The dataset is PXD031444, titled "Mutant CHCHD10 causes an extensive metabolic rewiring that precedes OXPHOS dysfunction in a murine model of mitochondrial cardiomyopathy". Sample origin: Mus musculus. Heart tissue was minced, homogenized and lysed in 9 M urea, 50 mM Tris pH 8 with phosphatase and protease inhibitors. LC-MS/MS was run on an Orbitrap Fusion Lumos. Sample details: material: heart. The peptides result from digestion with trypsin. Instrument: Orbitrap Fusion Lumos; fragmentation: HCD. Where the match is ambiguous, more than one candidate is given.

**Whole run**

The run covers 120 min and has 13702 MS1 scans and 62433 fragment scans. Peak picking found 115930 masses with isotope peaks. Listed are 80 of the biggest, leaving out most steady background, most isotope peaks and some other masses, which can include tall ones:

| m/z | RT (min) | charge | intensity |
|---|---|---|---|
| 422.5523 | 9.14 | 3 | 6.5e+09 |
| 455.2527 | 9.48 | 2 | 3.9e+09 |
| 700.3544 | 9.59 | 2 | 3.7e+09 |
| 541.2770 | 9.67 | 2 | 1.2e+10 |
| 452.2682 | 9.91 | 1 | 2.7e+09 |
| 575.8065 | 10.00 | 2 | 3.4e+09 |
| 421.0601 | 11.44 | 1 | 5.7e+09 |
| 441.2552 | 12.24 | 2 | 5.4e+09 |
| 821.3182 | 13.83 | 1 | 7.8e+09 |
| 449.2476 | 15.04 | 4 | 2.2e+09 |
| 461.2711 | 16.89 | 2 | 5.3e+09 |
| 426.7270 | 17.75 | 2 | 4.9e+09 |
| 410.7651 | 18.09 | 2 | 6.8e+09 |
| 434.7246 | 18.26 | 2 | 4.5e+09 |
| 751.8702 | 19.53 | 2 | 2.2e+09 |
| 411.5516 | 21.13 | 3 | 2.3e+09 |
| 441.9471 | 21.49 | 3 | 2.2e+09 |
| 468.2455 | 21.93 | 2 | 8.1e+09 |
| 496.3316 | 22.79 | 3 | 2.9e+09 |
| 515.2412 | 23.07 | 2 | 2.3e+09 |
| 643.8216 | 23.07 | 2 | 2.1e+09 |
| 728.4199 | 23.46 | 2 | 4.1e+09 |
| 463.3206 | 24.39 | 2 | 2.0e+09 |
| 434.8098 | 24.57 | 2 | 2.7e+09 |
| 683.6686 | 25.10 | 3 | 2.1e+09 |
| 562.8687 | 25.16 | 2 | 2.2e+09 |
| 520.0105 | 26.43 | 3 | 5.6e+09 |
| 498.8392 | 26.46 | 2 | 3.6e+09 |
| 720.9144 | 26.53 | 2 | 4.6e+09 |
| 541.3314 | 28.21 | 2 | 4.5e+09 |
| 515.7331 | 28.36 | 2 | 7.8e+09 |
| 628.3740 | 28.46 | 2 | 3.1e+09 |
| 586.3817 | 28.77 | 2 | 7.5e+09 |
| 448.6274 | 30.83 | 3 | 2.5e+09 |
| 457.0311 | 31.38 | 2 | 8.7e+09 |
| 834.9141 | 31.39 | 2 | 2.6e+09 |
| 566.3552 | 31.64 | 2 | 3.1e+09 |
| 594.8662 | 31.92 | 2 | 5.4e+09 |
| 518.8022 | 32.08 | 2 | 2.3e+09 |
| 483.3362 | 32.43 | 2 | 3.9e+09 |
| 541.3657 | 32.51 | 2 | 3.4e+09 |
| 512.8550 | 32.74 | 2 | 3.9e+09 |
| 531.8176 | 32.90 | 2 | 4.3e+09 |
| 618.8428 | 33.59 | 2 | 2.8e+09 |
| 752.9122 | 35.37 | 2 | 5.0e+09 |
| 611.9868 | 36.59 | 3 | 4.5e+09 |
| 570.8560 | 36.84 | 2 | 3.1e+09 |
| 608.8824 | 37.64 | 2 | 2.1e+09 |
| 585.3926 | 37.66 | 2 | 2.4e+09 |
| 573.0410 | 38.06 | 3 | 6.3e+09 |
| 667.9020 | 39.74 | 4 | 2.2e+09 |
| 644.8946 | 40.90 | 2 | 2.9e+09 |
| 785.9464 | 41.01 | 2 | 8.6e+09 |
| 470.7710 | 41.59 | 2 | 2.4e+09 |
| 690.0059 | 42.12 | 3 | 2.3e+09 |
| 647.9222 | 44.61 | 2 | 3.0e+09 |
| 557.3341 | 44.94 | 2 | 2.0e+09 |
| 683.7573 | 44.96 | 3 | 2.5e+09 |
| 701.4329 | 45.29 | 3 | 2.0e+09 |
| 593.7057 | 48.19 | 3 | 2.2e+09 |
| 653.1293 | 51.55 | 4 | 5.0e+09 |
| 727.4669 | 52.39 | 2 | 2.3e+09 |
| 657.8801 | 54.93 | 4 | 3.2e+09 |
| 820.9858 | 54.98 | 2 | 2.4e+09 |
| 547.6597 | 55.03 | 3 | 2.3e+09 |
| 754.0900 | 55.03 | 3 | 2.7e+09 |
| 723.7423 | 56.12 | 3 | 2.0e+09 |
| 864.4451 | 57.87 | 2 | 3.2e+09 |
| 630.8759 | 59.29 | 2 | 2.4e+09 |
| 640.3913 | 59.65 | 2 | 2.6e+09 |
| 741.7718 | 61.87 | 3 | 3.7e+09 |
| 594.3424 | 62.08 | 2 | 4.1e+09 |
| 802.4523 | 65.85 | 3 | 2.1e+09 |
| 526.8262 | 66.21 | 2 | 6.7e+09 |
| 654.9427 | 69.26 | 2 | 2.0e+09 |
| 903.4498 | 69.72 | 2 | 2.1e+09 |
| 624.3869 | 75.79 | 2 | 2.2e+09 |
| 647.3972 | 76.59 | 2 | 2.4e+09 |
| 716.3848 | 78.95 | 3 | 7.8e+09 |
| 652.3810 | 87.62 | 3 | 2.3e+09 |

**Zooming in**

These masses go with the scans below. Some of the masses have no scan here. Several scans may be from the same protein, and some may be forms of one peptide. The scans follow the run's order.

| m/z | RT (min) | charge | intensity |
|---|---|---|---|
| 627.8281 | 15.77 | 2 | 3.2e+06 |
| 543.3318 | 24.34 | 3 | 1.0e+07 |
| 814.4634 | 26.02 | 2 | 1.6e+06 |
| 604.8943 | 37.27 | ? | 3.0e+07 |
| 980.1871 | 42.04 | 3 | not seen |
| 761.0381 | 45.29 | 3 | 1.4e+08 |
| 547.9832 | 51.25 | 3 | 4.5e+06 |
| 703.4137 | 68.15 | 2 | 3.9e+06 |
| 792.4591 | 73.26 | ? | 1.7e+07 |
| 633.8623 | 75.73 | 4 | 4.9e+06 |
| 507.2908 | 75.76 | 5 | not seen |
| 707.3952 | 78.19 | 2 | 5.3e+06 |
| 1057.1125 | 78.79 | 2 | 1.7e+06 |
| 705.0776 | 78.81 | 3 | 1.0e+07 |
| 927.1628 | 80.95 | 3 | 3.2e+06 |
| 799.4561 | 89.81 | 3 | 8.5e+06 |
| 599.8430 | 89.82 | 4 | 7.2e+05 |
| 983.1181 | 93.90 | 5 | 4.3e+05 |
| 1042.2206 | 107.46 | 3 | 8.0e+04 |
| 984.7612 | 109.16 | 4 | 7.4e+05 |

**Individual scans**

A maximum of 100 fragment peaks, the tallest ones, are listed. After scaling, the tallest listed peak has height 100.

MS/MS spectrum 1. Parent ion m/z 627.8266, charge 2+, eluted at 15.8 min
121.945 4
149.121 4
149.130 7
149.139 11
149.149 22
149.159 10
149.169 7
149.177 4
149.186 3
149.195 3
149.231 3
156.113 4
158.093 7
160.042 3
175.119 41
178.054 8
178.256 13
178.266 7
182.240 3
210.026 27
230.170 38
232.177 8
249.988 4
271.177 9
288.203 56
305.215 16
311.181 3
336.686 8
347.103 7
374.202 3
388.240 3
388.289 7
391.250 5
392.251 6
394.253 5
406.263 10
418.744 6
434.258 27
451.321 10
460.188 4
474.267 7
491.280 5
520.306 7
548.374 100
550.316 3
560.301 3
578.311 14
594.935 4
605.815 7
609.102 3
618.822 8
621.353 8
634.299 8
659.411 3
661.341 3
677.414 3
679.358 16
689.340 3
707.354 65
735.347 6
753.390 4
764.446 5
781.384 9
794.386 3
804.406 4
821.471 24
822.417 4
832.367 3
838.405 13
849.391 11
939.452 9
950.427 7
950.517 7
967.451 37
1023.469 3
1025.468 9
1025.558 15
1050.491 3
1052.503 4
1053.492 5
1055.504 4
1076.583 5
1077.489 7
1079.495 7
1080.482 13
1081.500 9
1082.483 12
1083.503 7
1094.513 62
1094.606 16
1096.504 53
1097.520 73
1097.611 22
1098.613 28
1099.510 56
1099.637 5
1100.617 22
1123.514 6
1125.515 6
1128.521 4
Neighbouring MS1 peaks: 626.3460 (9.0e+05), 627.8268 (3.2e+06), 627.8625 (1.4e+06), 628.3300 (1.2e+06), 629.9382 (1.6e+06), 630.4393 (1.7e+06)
Top candidate: [TMTpro]-TNTC[Carbamidomethyl]GELR
Probability: 0.99
Assignments: y2 288.203, y1 175.119, b6 967.451, intact tag 305.215, b5 838.405, y7 849.391, b1 406.263, b4 781.384, a6 939.452, y2-NH3 271.177, b3 621.353, precursor-H2O^2 618.822, y5 634.299, b2 520.306, y1-NH3 158.093, y4 474.267, b6-NH3 950.427, y6 735.347, a4 753.390, y7-NH3 832.367

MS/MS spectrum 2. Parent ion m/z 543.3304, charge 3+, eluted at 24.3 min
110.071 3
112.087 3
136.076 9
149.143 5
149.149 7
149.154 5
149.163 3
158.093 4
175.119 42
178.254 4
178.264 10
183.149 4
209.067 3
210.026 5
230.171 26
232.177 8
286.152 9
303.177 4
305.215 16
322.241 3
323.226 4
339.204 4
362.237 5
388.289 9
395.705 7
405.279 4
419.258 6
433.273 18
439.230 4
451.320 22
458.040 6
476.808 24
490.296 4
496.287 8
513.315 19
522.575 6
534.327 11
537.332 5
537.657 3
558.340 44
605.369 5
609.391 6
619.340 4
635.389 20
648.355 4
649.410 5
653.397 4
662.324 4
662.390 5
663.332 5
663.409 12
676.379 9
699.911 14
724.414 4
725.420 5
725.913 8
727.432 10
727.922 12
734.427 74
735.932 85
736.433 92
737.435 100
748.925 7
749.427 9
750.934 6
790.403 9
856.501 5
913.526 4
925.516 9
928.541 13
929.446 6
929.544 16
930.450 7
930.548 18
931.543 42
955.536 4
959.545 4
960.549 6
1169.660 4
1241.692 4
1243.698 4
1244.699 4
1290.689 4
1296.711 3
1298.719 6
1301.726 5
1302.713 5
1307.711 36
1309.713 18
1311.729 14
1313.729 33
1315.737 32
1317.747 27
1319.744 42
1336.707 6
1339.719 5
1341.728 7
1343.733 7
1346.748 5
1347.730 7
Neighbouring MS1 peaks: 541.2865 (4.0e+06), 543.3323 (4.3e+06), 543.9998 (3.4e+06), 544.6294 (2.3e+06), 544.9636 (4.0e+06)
Top candidate: [TMTpro]-NTK[TMTpro]YPIQR
Probability: 0.98
Assignments: b4^2 558.340, y1 175.119, b3^2 476.808, y4 513.315, intact tag 305.215, b6^2 663.409, b7^2 727.432, imm(Y) 136.076, y2-NH3 286.152, y5 676.379, y4-NH3 496.287, b1 419.258, y7^2 605.369, precursor-H2O^3 537.332, y1-NH3 158.093, y2 303.177, imm(R-NH3) 112.087, precursor-NH3^3 537.657

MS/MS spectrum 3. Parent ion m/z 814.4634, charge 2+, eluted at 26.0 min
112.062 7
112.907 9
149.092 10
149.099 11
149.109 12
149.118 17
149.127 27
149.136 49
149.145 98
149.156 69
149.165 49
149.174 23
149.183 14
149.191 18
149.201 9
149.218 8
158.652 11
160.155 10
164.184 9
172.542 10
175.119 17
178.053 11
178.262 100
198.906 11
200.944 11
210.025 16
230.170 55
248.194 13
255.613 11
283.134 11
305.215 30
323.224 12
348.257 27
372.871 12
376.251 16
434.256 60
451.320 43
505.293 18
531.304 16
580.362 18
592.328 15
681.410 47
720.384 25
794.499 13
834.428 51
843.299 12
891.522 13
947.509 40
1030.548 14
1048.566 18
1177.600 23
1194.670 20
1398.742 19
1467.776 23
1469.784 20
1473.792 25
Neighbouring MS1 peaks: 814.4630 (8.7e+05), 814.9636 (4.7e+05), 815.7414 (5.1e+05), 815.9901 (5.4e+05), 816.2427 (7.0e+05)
Top candidate: [TMTpro]-EASQNITEK[TMTpro]
Probability: 0.99
Assignments: b1 434.256, b5 834.428, y3 681.410, y1 451.320, b6 947.509, intact tag 305.215, b4 720.384, b8 1177.600, y8 1194.670, y2 580.362, b2 505.293, b7 1048.566, b3 592.328, b7-H2O 1030.548, y4 794.499

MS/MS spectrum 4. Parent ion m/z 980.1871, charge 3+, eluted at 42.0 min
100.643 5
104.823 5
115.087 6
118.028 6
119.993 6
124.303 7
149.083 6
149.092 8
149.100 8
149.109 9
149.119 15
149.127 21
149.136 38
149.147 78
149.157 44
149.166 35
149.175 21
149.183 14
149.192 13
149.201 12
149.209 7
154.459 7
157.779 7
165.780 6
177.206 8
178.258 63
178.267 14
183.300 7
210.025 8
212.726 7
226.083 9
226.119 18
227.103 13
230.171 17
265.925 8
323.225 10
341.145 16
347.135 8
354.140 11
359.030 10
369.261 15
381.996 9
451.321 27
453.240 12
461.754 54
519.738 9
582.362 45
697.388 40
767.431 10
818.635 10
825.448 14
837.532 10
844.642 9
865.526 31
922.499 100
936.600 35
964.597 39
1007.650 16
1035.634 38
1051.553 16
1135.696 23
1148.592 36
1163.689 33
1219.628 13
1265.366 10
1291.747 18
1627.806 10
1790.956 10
Top candidate: VLRPQVTAVAQQNQGEAPEPQDMK[TMTpro]
Probability: 0.99
Assignments: y5 922.499, y5^2 461.754, y2 582.362, y3 697.388, b9 964.597, b10 1035.634, y7 1148.592, a9 936.600, b11 1163.689, b8 865.526, y1 451.321, a11 1135.696, b12 1291.747, int(PQ) 226.119, int(PQD) 341.145, b3 369.261, y4 825.448, int(PE) 227.103, y8 1219.628, y5-NH3^2 453.240, b17 1790.956, a8 837.532, b14^2 767.431

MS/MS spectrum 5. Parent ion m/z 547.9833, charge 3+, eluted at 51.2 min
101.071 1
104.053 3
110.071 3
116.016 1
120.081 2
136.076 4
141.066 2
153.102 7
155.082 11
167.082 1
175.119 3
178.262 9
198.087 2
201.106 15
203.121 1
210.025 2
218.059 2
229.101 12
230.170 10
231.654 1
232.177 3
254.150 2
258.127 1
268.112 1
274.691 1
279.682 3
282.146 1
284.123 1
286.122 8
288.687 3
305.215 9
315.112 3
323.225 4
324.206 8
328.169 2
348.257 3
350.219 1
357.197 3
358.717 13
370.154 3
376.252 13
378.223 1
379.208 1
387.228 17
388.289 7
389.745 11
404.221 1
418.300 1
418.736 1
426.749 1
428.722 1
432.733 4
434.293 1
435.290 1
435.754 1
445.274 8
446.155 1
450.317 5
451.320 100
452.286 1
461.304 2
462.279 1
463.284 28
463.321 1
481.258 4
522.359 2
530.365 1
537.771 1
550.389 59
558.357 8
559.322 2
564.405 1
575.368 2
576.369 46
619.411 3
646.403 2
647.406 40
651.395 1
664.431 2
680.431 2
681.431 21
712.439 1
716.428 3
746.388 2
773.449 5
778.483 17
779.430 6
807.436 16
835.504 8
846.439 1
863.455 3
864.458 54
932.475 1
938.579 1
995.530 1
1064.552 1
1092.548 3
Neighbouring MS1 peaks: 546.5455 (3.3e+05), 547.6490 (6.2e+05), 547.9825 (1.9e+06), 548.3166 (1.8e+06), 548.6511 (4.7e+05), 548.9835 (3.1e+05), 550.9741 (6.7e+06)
Top candidate: [TMTpro]-ASLAC[Carbamidomethyl]GPMVK[TMTpro]
Probability: 0.99
Assignments: y1 451.320, y2 550.389, b6 864.458, b3 576.369, b4 647.406, b2 463.284, y3 681.431, y4 778.483, b5 807.436, int(PM-CO) 201.106, b1 376.252, int(PM) 229.101, y4^2 389.745, int(GP) 155.082, intact tag 305.215, y5 835.504, b2-H2O 445.274, b3-H2O 558.357, int(GPM) 286.122, int(C[Carbamidomethyl]GP) 315.112, a4 619.411, imm(M) 104.053, a1 348.257, b8 1092.548, int(C[Carbamidomethyl]G) 218.059, int(PMV) 328.169, y1-NH3 434.293, a8 1064.552, int(C[Carbamidomethyl]GPM) 446.155, y6 995.530, a2 435.290

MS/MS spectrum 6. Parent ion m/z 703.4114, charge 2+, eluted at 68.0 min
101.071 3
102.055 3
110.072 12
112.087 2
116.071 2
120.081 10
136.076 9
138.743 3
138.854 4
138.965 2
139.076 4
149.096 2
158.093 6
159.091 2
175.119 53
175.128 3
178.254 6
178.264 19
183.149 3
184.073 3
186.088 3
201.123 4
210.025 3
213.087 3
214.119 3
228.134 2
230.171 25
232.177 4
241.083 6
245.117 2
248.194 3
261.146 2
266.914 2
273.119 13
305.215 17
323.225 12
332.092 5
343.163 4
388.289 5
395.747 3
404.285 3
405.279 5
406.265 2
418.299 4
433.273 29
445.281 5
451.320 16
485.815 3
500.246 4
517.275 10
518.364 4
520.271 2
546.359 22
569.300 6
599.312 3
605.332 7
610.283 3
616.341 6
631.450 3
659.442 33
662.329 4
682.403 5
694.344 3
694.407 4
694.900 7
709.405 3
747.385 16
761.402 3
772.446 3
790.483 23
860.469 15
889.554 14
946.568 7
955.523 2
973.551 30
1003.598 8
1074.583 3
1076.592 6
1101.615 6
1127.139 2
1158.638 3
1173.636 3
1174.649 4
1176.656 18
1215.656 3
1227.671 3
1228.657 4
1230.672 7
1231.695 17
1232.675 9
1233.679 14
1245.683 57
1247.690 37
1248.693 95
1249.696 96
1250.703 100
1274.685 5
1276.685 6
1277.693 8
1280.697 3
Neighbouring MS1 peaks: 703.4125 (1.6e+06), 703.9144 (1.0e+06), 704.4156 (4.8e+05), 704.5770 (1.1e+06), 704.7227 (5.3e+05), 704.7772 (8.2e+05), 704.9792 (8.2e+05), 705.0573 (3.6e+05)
Top candidate: [TMTpro]-QLLMVGGLDR
Probability: 0.99
Assignments: y1 175.119, b3 659.442, y9 973.551, b1 433.273, b4 790.483, b2 546.359, b9 1231.695, intact tag 305.215, y7 747.385, y8 860.469, b5 889.554, y2-NH3 273.119, y5 517.275, b7 1003.598, precursor-NH3^2 694.900, b6 946.568, y1-NH3 158.093, y6 616.341, a1 405.279, a2 518.364, y5-NH3 500.246, precursor-H2O^2 694.407, int(GGLD) 343.163, int(VGG) 214.119, a3 631.450, y6-NH3 599.312, imm(Q) 101.071, imm(R-NH3) 112.087, int(GGL) 228.134

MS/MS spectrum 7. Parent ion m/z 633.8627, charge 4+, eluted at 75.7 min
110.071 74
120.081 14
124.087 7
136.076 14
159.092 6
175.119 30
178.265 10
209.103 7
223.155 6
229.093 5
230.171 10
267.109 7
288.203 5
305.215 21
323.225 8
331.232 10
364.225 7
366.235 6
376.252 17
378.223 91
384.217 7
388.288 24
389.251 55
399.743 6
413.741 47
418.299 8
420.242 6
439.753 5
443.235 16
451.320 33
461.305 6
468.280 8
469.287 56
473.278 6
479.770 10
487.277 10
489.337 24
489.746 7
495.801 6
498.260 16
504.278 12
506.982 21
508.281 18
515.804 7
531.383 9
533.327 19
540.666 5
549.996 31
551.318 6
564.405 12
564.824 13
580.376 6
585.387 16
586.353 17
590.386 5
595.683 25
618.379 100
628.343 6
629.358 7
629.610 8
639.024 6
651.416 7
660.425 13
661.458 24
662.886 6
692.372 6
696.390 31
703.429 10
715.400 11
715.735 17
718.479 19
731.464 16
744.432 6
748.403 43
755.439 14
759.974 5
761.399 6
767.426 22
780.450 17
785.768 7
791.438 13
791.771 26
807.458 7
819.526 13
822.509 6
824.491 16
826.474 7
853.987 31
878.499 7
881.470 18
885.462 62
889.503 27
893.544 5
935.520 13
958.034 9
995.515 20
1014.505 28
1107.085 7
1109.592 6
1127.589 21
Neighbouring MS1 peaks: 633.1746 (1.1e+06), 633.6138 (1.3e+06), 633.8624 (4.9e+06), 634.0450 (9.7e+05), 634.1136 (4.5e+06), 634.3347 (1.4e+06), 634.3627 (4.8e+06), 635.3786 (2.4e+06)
Top candidate: [TMTpro]-ALEHAFK[TMTpro]LEHIMDLTR
Probability: 0.99
Assignments: b3 618.379, b4^2 378.223, imm(H) 110.071, y7 885.462, b7^3 469.287, y3 389.251, b5^2 413.741, y6 748.403, y11^2 853.987, b9^3 549.996, y1 175.119, y8 1014.505, y12^2 889.503, b10^3 595.683, b2 489.337, y9 1127.589, b8^3 506.982, intact tag 305.215, b1 376.252, y10^2 780.450, b13^3+i 715.735, y7^2 443.235, b9^2 824.491, b4 755.439, imm(F) 120.081, y4 504.278, b13^3 715.400, b7^2 703.429, b6^2 487.277, y13^2 958.034, precursor-NH3^4 629.610, int(AFK[TMTpro]) 651.416, precursor-H2O^4 629.358, b5 826.474, int(EH) 267.109, int(HA) 209.103, y13^3 639.024, int(FK[TMTpro]) 580.376, int(FK[TMTpro]LE) 822.509, a3 590.386, b8^2 759.974

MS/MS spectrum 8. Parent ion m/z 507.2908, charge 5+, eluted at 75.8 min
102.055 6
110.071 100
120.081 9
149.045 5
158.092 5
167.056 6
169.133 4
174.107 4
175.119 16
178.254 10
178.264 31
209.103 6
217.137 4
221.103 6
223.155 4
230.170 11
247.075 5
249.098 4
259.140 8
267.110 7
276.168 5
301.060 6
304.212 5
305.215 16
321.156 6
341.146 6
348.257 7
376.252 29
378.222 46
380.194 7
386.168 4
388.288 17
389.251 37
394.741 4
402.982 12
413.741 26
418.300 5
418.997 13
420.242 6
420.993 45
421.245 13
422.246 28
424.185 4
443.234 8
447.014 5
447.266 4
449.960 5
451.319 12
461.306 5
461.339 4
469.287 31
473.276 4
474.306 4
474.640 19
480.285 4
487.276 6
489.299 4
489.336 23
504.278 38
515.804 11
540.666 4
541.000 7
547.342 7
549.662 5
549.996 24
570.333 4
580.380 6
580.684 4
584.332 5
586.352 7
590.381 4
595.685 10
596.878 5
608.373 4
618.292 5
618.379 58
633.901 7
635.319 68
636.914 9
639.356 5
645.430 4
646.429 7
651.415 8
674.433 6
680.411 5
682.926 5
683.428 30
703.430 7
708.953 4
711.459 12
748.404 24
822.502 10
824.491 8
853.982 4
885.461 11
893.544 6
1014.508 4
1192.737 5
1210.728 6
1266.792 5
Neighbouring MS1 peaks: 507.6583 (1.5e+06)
Same neutral mass as scan 7, at another charge and at about the same time. Shared peaks include scan 7's y1, y3, y4, y6, y7, y7^2, y8 and y11^2.
Top candidate: [TMTpro]-ALEHAFK[TMTpro]LEHIMDLTR
Probability: 0.99
Assignments: imm(H) 110.071, y5 635.319, b3 618.379, b4^2 378.222, y4 504.278, y3 389.251, b7^3 469.287, b1 376.252, b5^2 413.741, b9^3 549.996, y6 748.404, b2 489.336, y1 175.119, intact tag 305.215, y7 885.461, int(FK[TMTpro]LE) 822.502, b10^3 595.685, imm(F) 120.081, y2-NH3 259.140, int(AFK[TMTpro]) 651.415, y7^2 443.234, b9^2 824.491, b7^2 703.430, a1 348.257, int(EH) 267.110, int(LEH) 380.194, imm(E) 102.055, b6^2 487.276, int(HA) 209.103, int(FK[TMTpro]) 580.380, int(MD) 247.075, y2 276.168, y1-NH3 158.092, y5-NH3 618.292, y8 1014.508, int(EH-H2O) 249.098, a2 461.339, a3 590.381, y11^2 853.982

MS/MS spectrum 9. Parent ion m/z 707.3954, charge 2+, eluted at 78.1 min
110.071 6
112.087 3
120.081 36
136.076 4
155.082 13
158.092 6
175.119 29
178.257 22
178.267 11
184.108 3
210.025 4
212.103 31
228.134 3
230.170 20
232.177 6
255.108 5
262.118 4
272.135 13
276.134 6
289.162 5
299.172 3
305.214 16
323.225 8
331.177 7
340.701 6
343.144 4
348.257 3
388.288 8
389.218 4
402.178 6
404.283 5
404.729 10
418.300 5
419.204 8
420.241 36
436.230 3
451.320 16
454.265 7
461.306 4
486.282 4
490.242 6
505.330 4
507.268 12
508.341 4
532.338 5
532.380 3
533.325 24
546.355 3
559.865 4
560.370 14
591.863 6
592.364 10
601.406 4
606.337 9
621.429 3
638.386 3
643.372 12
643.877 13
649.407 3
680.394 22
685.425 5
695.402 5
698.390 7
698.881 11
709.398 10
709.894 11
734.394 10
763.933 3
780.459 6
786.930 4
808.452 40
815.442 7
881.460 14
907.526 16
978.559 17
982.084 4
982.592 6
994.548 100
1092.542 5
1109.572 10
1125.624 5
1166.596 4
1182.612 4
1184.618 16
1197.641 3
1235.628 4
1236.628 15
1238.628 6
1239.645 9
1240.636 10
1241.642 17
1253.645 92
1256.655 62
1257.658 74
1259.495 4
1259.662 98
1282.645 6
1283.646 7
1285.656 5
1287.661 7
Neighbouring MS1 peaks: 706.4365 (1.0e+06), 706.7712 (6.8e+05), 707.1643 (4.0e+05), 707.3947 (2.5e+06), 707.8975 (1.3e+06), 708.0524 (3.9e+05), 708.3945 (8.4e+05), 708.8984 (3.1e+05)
Top candidate: [TMTpro]-DLFQVAFNR
Probability: 0.99
Assignments: y8 994.548, b4 808.452, b1 420.241, imm(F) 120.081, y1 175.119, b2 533.325, b3 680.394, b6 978.559, intact tag 305.214, b5 907.526, y7 881.460, y2-NH3 272.135, y4 507.268, precursor-NH3^2 698.881, y6 734.394, y5 606.337, y3-NH3 419.204, precursor-H2O^2 698.390, y4-NH3 490.242, a4 780.459, y1-NH3 158.092, b7 1125.624, y2 289.162, int(LFQ) 389.218, a2 505.330, y3 436.230, int(QVA) 299.172, imm(R-NH3) 112.087

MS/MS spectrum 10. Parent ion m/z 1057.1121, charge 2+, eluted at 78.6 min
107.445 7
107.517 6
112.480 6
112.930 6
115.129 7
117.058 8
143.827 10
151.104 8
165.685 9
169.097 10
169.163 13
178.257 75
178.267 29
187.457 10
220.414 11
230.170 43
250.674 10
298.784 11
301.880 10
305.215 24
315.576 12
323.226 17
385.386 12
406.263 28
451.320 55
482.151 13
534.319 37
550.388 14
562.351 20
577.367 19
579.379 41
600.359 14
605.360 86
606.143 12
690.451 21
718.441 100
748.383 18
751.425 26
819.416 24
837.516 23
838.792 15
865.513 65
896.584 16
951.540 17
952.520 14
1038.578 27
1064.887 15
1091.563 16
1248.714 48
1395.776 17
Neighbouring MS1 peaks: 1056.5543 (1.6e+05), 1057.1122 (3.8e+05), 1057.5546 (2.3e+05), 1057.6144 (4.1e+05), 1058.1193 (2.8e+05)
Top candidate: [TMTpro]-TQAIFPISSLGDQK[TMTpro]
Probability: 0.99
Assignments: b4 718.441, b3 605.360, b5 865.513, y1 451.320, y9 1248.714, y2 579.379, b2 534.319, b1 406.263, y7 1038.578, y4 751.425, intact tag 305.215, a5 837.516, a4 690.451, y2-NH3 562.351, a3 577.367, y6 951.540, y10 1395.776

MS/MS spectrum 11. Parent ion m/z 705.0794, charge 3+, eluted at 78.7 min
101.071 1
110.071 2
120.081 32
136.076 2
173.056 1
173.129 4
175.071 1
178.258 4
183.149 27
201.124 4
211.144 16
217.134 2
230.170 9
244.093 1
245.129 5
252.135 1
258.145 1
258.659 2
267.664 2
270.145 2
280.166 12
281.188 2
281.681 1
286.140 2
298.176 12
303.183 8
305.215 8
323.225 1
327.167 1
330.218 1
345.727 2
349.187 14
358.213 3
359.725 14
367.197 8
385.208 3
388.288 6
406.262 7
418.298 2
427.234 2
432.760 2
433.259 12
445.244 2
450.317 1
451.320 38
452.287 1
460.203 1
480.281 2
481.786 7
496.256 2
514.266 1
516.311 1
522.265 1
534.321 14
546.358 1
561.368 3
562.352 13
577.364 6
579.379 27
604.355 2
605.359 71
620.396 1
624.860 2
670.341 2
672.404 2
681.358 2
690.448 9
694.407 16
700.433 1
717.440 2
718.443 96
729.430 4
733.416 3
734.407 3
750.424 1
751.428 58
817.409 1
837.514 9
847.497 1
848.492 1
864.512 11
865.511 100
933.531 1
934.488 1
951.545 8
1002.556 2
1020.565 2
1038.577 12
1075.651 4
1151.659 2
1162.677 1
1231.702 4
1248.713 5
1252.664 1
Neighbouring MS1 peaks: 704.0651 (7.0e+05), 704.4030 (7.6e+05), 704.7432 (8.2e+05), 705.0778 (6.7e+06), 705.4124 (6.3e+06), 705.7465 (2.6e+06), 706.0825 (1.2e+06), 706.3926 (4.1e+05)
The same neutral mass as scan 10, in a different charge state and at about the same time. Shared peaks include that scan's b4, b5, y1, y2, y4, y6, y7 and y9.
Top candidate: [TMTpro]-TQAIFPISSLGDQK[TMTpro]
Probability: 0.99
Assignments: b5 865.511, b4 718.443, b3 605.359, y4 751.428, y1 451.320, imm(F) 120.081, y2 579.379, int(PI-CO) 183.149, y3 694.407, int(PI) 211.144, b2 534.321, y2-NH3 562.352, int(PIS) 298.176, y7 1038.577, int(PIS-H2O) 280.166, y5 864.512, a5 837.514, a4 690.448, intact tag 305.215, y6 951.545, b1 406.262, a3 577.364, y9 1248.713, int(FP) 245.129, b7 1075.651, int(IS-CO) 173.129, int(IS) 201.124, b9-H2O 1231.702, int(PISS) 385.208, y4-NH3 734.407, int(IFP) 358.213, y4-H2O 733.416, y2-H2O 561.368, y9^2 624.860, int(FP-CO) 217.134, int(LGD) 286.140, y8 1151.659, y7-H2O 1020.565, int(FPIS) 445.244, y5^2 432.760, y6-H2O 933.531, b2-H2O 516.311, y2-NH3^2 281.681, int(DQ) 244.093, b4-H2O 700.433, b8 1162.677, imm(Q) 101.071, b5-NH3 848.492, int(GD) 173.056, b5-H2O 847.497, int(SS) 175.071, int(SLG) 258.145

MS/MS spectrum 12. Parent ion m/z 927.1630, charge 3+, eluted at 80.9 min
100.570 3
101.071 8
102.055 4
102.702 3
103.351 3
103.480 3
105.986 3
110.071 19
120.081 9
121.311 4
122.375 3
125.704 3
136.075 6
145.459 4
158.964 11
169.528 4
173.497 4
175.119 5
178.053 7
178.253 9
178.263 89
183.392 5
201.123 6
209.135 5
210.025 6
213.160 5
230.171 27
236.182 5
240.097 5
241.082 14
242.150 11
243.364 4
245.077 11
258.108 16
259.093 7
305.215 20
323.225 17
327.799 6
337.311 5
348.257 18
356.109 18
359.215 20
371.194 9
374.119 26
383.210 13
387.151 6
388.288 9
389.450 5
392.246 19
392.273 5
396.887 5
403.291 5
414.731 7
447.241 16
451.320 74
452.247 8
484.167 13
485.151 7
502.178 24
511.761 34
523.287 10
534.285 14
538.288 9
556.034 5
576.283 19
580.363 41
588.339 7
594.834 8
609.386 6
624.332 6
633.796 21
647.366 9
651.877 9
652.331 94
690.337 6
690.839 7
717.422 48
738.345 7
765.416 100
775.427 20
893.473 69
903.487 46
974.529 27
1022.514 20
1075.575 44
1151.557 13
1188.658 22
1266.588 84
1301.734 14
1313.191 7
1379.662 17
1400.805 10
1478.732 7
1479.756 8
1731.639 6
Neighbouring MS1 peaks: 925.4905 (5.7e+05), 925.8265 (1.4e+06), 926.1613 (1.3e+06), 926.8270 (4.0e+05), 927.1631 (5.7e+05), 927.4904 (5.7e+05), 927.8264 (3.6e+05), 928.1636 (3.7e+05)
Top candidate: [TMTpro]-SMEIQEEDIVLLTAGEHEK[TMTpro]
Probability: 0.99
Assignments: b4 765.416, b3 652.331, b8 1266.588, y1 451.320, b5 893.473, y3 717.422, y5 903.487, y7 1075.575, y2 580.363, y6 974.529, int(EED) 374.119, int(QEED) 502.178, y8 1188.658, y3^2 359.215, intact tag 305.215, b6 1022.514, b1 392.246, imm(H) 110.071, int(EED-H2O) 356.109, b9 1379.662, int(QE) 258.108, y9 1301.734, int(EE-H2O) 241.082, b7 1151.557, int(IQ) 242.150, int(ED) 245.077, y10 1400.805, b2 523.287, y7^2 538.288, int(EIQ) 371.194, y5^2 452.247, imm(Q) 101.071, y8^2 594.834, int(EE) 259.093, b10 1478.732, y4-H2O^2 414.731, a3 624.332, int(QEE) 387.151, int(IV) 213.160, int(QE-H2O) 240.097, imm(E) 102.055

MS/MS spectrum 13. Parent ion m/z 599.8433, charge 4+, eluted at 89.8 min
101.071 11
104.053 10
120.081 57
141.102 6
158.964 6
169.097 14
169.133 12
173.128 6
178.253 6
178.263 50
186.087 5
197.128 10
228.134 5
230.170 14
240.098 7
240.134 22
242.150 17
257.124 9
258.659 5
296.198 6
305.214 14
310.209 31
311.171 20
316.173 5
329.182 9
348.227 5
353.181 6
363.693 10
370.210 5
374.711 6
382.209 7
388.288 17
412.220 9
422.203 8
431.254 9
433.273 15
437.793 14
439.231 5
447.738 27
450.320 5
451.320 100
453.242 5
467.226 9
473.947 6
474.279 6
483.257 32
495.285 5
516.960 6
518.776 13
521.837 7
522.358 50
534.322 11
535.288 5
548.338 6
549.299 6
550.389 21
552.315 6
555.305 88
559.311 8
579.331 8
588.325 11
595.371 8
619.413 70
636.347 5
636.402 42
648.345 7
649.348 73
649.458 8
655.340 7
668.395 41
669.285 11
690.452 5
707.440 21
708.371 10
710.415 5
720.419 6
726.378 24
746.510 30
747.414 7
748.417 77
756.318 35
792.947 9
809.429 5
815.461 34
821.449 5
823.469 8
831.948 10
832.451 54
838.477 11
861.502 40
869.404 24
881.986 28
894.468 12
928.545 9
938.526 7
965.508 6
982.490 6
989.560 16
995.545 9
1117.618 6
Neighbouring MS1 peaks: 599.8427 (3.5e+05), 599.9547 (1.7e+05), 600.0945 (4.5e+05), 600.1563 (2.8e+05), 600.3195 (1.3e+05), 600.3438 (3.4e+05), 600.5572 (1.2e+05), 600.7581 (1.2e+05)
Top candidate: [TMTpro]-QTDVLQQLSIQMANAK[TMTpro]
Probability: 0.99
Assignments: y1 451.320, b4 748.417, b3 649.348, y2 522.358, y3 636.402, b5 861.502, y4 707.440, int(QLS-H2O) 311.171, b6 989.560, b1 433.273, intact tag 305.214, b2 534.322, imm(Q) 101.071, y5 838.477, imm(M) 104.053, int(ANA) 257.124, int(QLS) 329.182, b7 1117.618, a4 720.419, int(LQQ) 370.210, y5-NH3 821.449

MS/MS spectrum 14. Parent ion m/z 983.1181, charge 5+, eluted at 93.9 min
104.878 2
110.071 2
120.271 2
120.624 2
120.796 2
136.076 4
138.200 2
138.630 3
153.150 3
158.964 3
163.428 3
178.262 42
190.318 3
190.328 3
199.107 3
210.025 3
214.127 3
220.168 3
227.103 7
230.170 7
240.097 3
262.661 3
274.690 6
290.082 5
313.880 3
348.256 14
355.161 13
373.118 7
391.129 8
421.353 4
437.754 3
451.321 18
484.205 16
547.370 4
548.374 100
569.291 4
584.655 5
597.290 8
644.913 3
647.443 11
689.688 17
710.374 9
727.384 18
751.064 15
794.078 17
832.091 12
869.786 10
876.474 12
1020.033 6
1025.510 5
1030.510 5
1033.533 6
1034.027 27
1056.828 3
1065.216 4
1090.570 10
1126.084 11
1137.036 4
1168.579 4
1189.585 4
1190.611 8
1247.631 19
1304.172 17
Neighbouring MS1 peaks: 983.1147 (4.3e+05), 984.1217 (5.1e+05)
Top candidate: [TMTpro]-EK[TMTpro]EERGEAVDEGEIAENLPEQEILIQSVC[Carbamidomethyl]ETMVPK[TMTpro]
Probability: 0.90
Assignments: y2 548.374, b13^2 1034.027, b17^2 1247.631, y1 451.321, b14^3 727.384, b18^2 1304.172, b16^3 794.078, b13^3 689.688, int(PEQE) 484.205, b15^3 751.064, int(PEQ) 355.161, b10^2 876.474, b17^3 832.091, y3 647.443, b15^2 1126.084, b14^2 1090.570, b18^3 869.786, int(PEQEIL) 710.374, b16^2 1190.611, int(PEQEI) 597.290, int(C[Carbamidomethyl]ET) 391.129, int(PE) 227.103, int(C[Carbamidomethyl]ET-H2O) 373.118, y2^2 274.690, b13-NH3^2 1025.510, int(C[Carbamidomethyl]E) 290.082, b10^3 584.655, int(PE-CO) 199.107

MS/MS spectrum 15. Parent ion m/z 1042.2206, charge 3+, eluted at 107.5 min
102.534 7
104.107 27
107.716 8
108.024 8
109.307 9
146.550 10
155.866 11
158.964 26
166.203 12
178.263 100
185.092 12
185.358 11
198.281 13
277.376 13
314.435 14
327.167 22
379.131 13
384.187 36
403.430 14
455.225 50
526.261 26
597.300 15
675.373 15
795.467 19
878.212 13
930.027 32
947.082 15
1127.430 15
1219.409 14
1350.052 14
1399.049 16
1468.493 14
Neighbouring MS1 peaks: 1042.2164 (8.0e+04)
Top candidate: [Acetyl]-AAAAGAAAAAAAEGEAPAEMGALLLEK[TMTpro]EPR
Probability: 0.60
Assignments: b6 455.225, b5 384.187, b7 526.261, b4 327.167, b8 597.300, b2 185.092

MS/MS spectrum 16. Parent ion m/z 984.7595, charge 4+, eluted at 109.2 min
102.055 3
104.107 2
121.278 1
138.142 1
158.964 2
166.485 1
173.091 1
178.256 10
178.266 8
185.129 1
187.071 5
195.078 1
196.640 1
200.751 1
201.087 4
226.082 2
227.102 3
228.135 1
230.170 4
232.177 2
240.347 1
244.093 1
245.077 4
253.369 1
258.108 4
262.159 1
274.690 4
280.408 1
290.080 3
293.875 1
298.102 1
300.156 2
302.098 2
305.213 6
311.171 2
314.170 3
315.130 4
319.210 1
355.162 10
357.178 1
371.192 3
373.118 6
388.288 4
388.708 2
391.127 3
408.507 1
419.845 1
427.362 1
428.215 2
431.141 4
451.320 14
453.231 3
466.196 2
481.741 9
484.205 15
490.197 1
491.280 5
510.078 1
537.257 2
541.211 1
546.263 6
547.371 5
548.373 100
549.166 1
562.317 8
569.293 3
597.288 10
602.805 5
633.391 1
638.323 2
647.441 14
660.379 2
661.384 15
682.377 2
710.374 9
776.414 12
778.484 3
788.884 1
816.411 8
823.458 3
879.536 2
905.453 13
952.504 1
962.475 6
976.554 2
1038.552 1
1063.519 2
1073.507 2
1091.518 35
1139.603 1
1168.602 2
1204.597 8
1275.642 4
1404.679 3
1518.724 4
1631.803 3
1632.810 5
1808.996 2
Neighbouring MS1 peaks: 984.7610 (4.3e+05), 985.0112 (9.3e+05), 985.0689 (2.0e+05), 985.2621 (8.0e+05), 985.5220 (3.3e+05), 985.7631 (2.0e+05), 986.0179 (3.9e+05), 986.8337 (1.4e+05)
Compared with scan 14, this peptide measures about 975.55 Da lighter. Recurring here: scan 14's y1, y2, y2^2 and y3.
Top candidate: [TMTpro]-GEAVDEGEIAENLPEQEILIQSVC[Carbamidomethyl]ETMVPK[TMTpro]
Probability: 0.99
Assignments: y2 548.373, b8 1091.518, int(PEQE) 484.205, b4 661.384, y1 451.320, y3 647.441, b6 905.453, b5 776.414, int(PEQEI) 597.288, int(PEQ) 355.162, int(PEQEIL) 710.374, b9 1204.597, b3 562.317, int(C[Carbamidomethyl]ET-H2O) 373.118, b7 962.475, intact tag 305.213, b2 491.280, int(EG) 187.071, b13+i 1632.810, int(EQ) 258.108, y2^2 274.690, int(EA) 201.087, int(DE) 245.077, int(AEN) 315.130, b10 1275.642, int(DEGE) 431.141, b12 1518.724, int(C[Carbamidomethyl]E) 290.080, b13 1631.803, imm(E) 102.055, int(C[Carbamidomethyl]ET) 391.127, b11 1404.679, int(PE) 227.102, y4 778.484, int(QEI) 371.192, int(EIA) 314.170, y7 1168.602, int(IAEN) 428.215, y5 879.536, int(EN-H2O) 226.082, b8-H2O 1073.507, a8 1063.519, int(EAV) 300.156, int(DEG) 302.098, a4 633.391, int(EN) 244.093, int(VC[Carbamidomethyl]ET) 490.197, int(ENL) 357.178, int(NL) 228.135, int(EA-CO) 173.091, int(IA) 185.129

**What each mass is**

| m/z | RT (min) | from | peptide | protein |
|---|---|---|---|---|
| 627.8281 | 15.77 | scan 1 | [TMTpro]-TNTC[Carbamidomethyl]GELR | Dars2 |
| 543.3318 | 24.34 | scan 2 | [TMTpro]-NTK[TMTpro]YPIQR | Dync1h1 |
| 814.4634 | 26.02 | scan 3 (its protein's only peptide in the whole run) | [TMTpro]-EASQNITEK[TMTpro] | Mtrfr (rests on one peptide) |
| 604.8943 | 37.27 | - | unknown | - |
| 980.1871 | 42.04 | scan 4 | VLRPQVTAVAQQNQGEAPEPQDMK[TMTpro] | Dync1h1 |
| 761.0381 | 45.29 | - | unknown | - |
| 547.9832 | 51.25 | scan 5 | [TMTpro]-ASLAC[Carbamidomethyl]GPMVK[TMTpro] | Dync1h1 |
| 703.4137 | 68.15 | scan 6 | [TMTpro]-QLLMVGGLDR | Dars2 |
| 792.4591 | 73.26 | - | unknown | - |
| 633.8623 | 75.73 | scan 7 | [TMTpro]-ALEHAFK[TMTpro]LEHIMDLTR | Dync1h1 |
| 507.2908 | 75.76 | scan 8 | [TMTpro]-ALEHAFK[TMTpro]LEHIMDLTR | Dync1h1 |
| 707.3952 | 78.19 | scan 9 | [TMTpro]-DLFQVAFNR | Dync1h1 |
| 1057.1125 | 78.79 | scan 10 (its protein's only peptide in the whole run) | [TMTpro]-TQAIFPISSLGDQK[TMTpro] | Epb42 (rests on one peptide) |
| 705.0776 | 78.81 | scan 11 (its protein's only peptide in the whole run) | [TMTpro]-TQAIFPISSLGDQK[TMTpro] | Epb42 (rests on one peptide) |
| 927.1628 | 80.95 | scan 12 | [TMTpro]-SMEIQEEDIVLLTAGEHEK[TMTpro] | Dars2 |
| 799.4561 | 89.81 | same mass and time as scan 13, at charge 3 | [TMTpro]-QTDVLQQLSIQMANAK[TMTpro] | Dync1h1 |
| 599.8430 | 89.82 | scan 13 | [TMTpro]-QTDVLQQLSIQMANAK[TMTpro] | Dync1h1 |
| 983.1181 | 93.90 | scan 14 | [TMTpro]-EK[TMTpro]EERGEAVDEGEIAENLPEQEILIQSVC[Carbamidomethyl]ETMVPK[TMTpro] | Dync1h1 |
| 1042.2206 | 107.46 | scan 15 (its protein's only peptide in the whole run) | [Acetyl]-AAAAGAAAAAAAEGEAPAEMGALLLEK[TMTpro]EPR (uncertain) | Ehmt2, if the peptide is right (rests on one peptide) |
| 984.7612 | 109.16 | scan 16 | [TMTpro]-GEAVDEGEIAENLPEQEILIQSVC[Carbamidomethyl]ETMVPK[TMTpro] | Dync1h1 |

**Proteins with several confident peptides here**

- Scans 1, 6 and 12: 3 peptides of Aspartate--tRNA ligase, mitochondrial (Dars2, Q8BIP0). These scans cover residues 50-57, 247-256 and 428-446 of its 653 residues.
- Scans 2, 4, 5, 7, 8, 9, 13, 14 and 16: 8 peptides of Cytoplasmic dynein 1 heavy chain 1 (Dync1h1, Q9JHU4). These scans cover residues 367-374, 481-504, 1848-1863, 2112-2146, 2434-2449, 3383-3392 and 3860-3868 of its 4644 residues.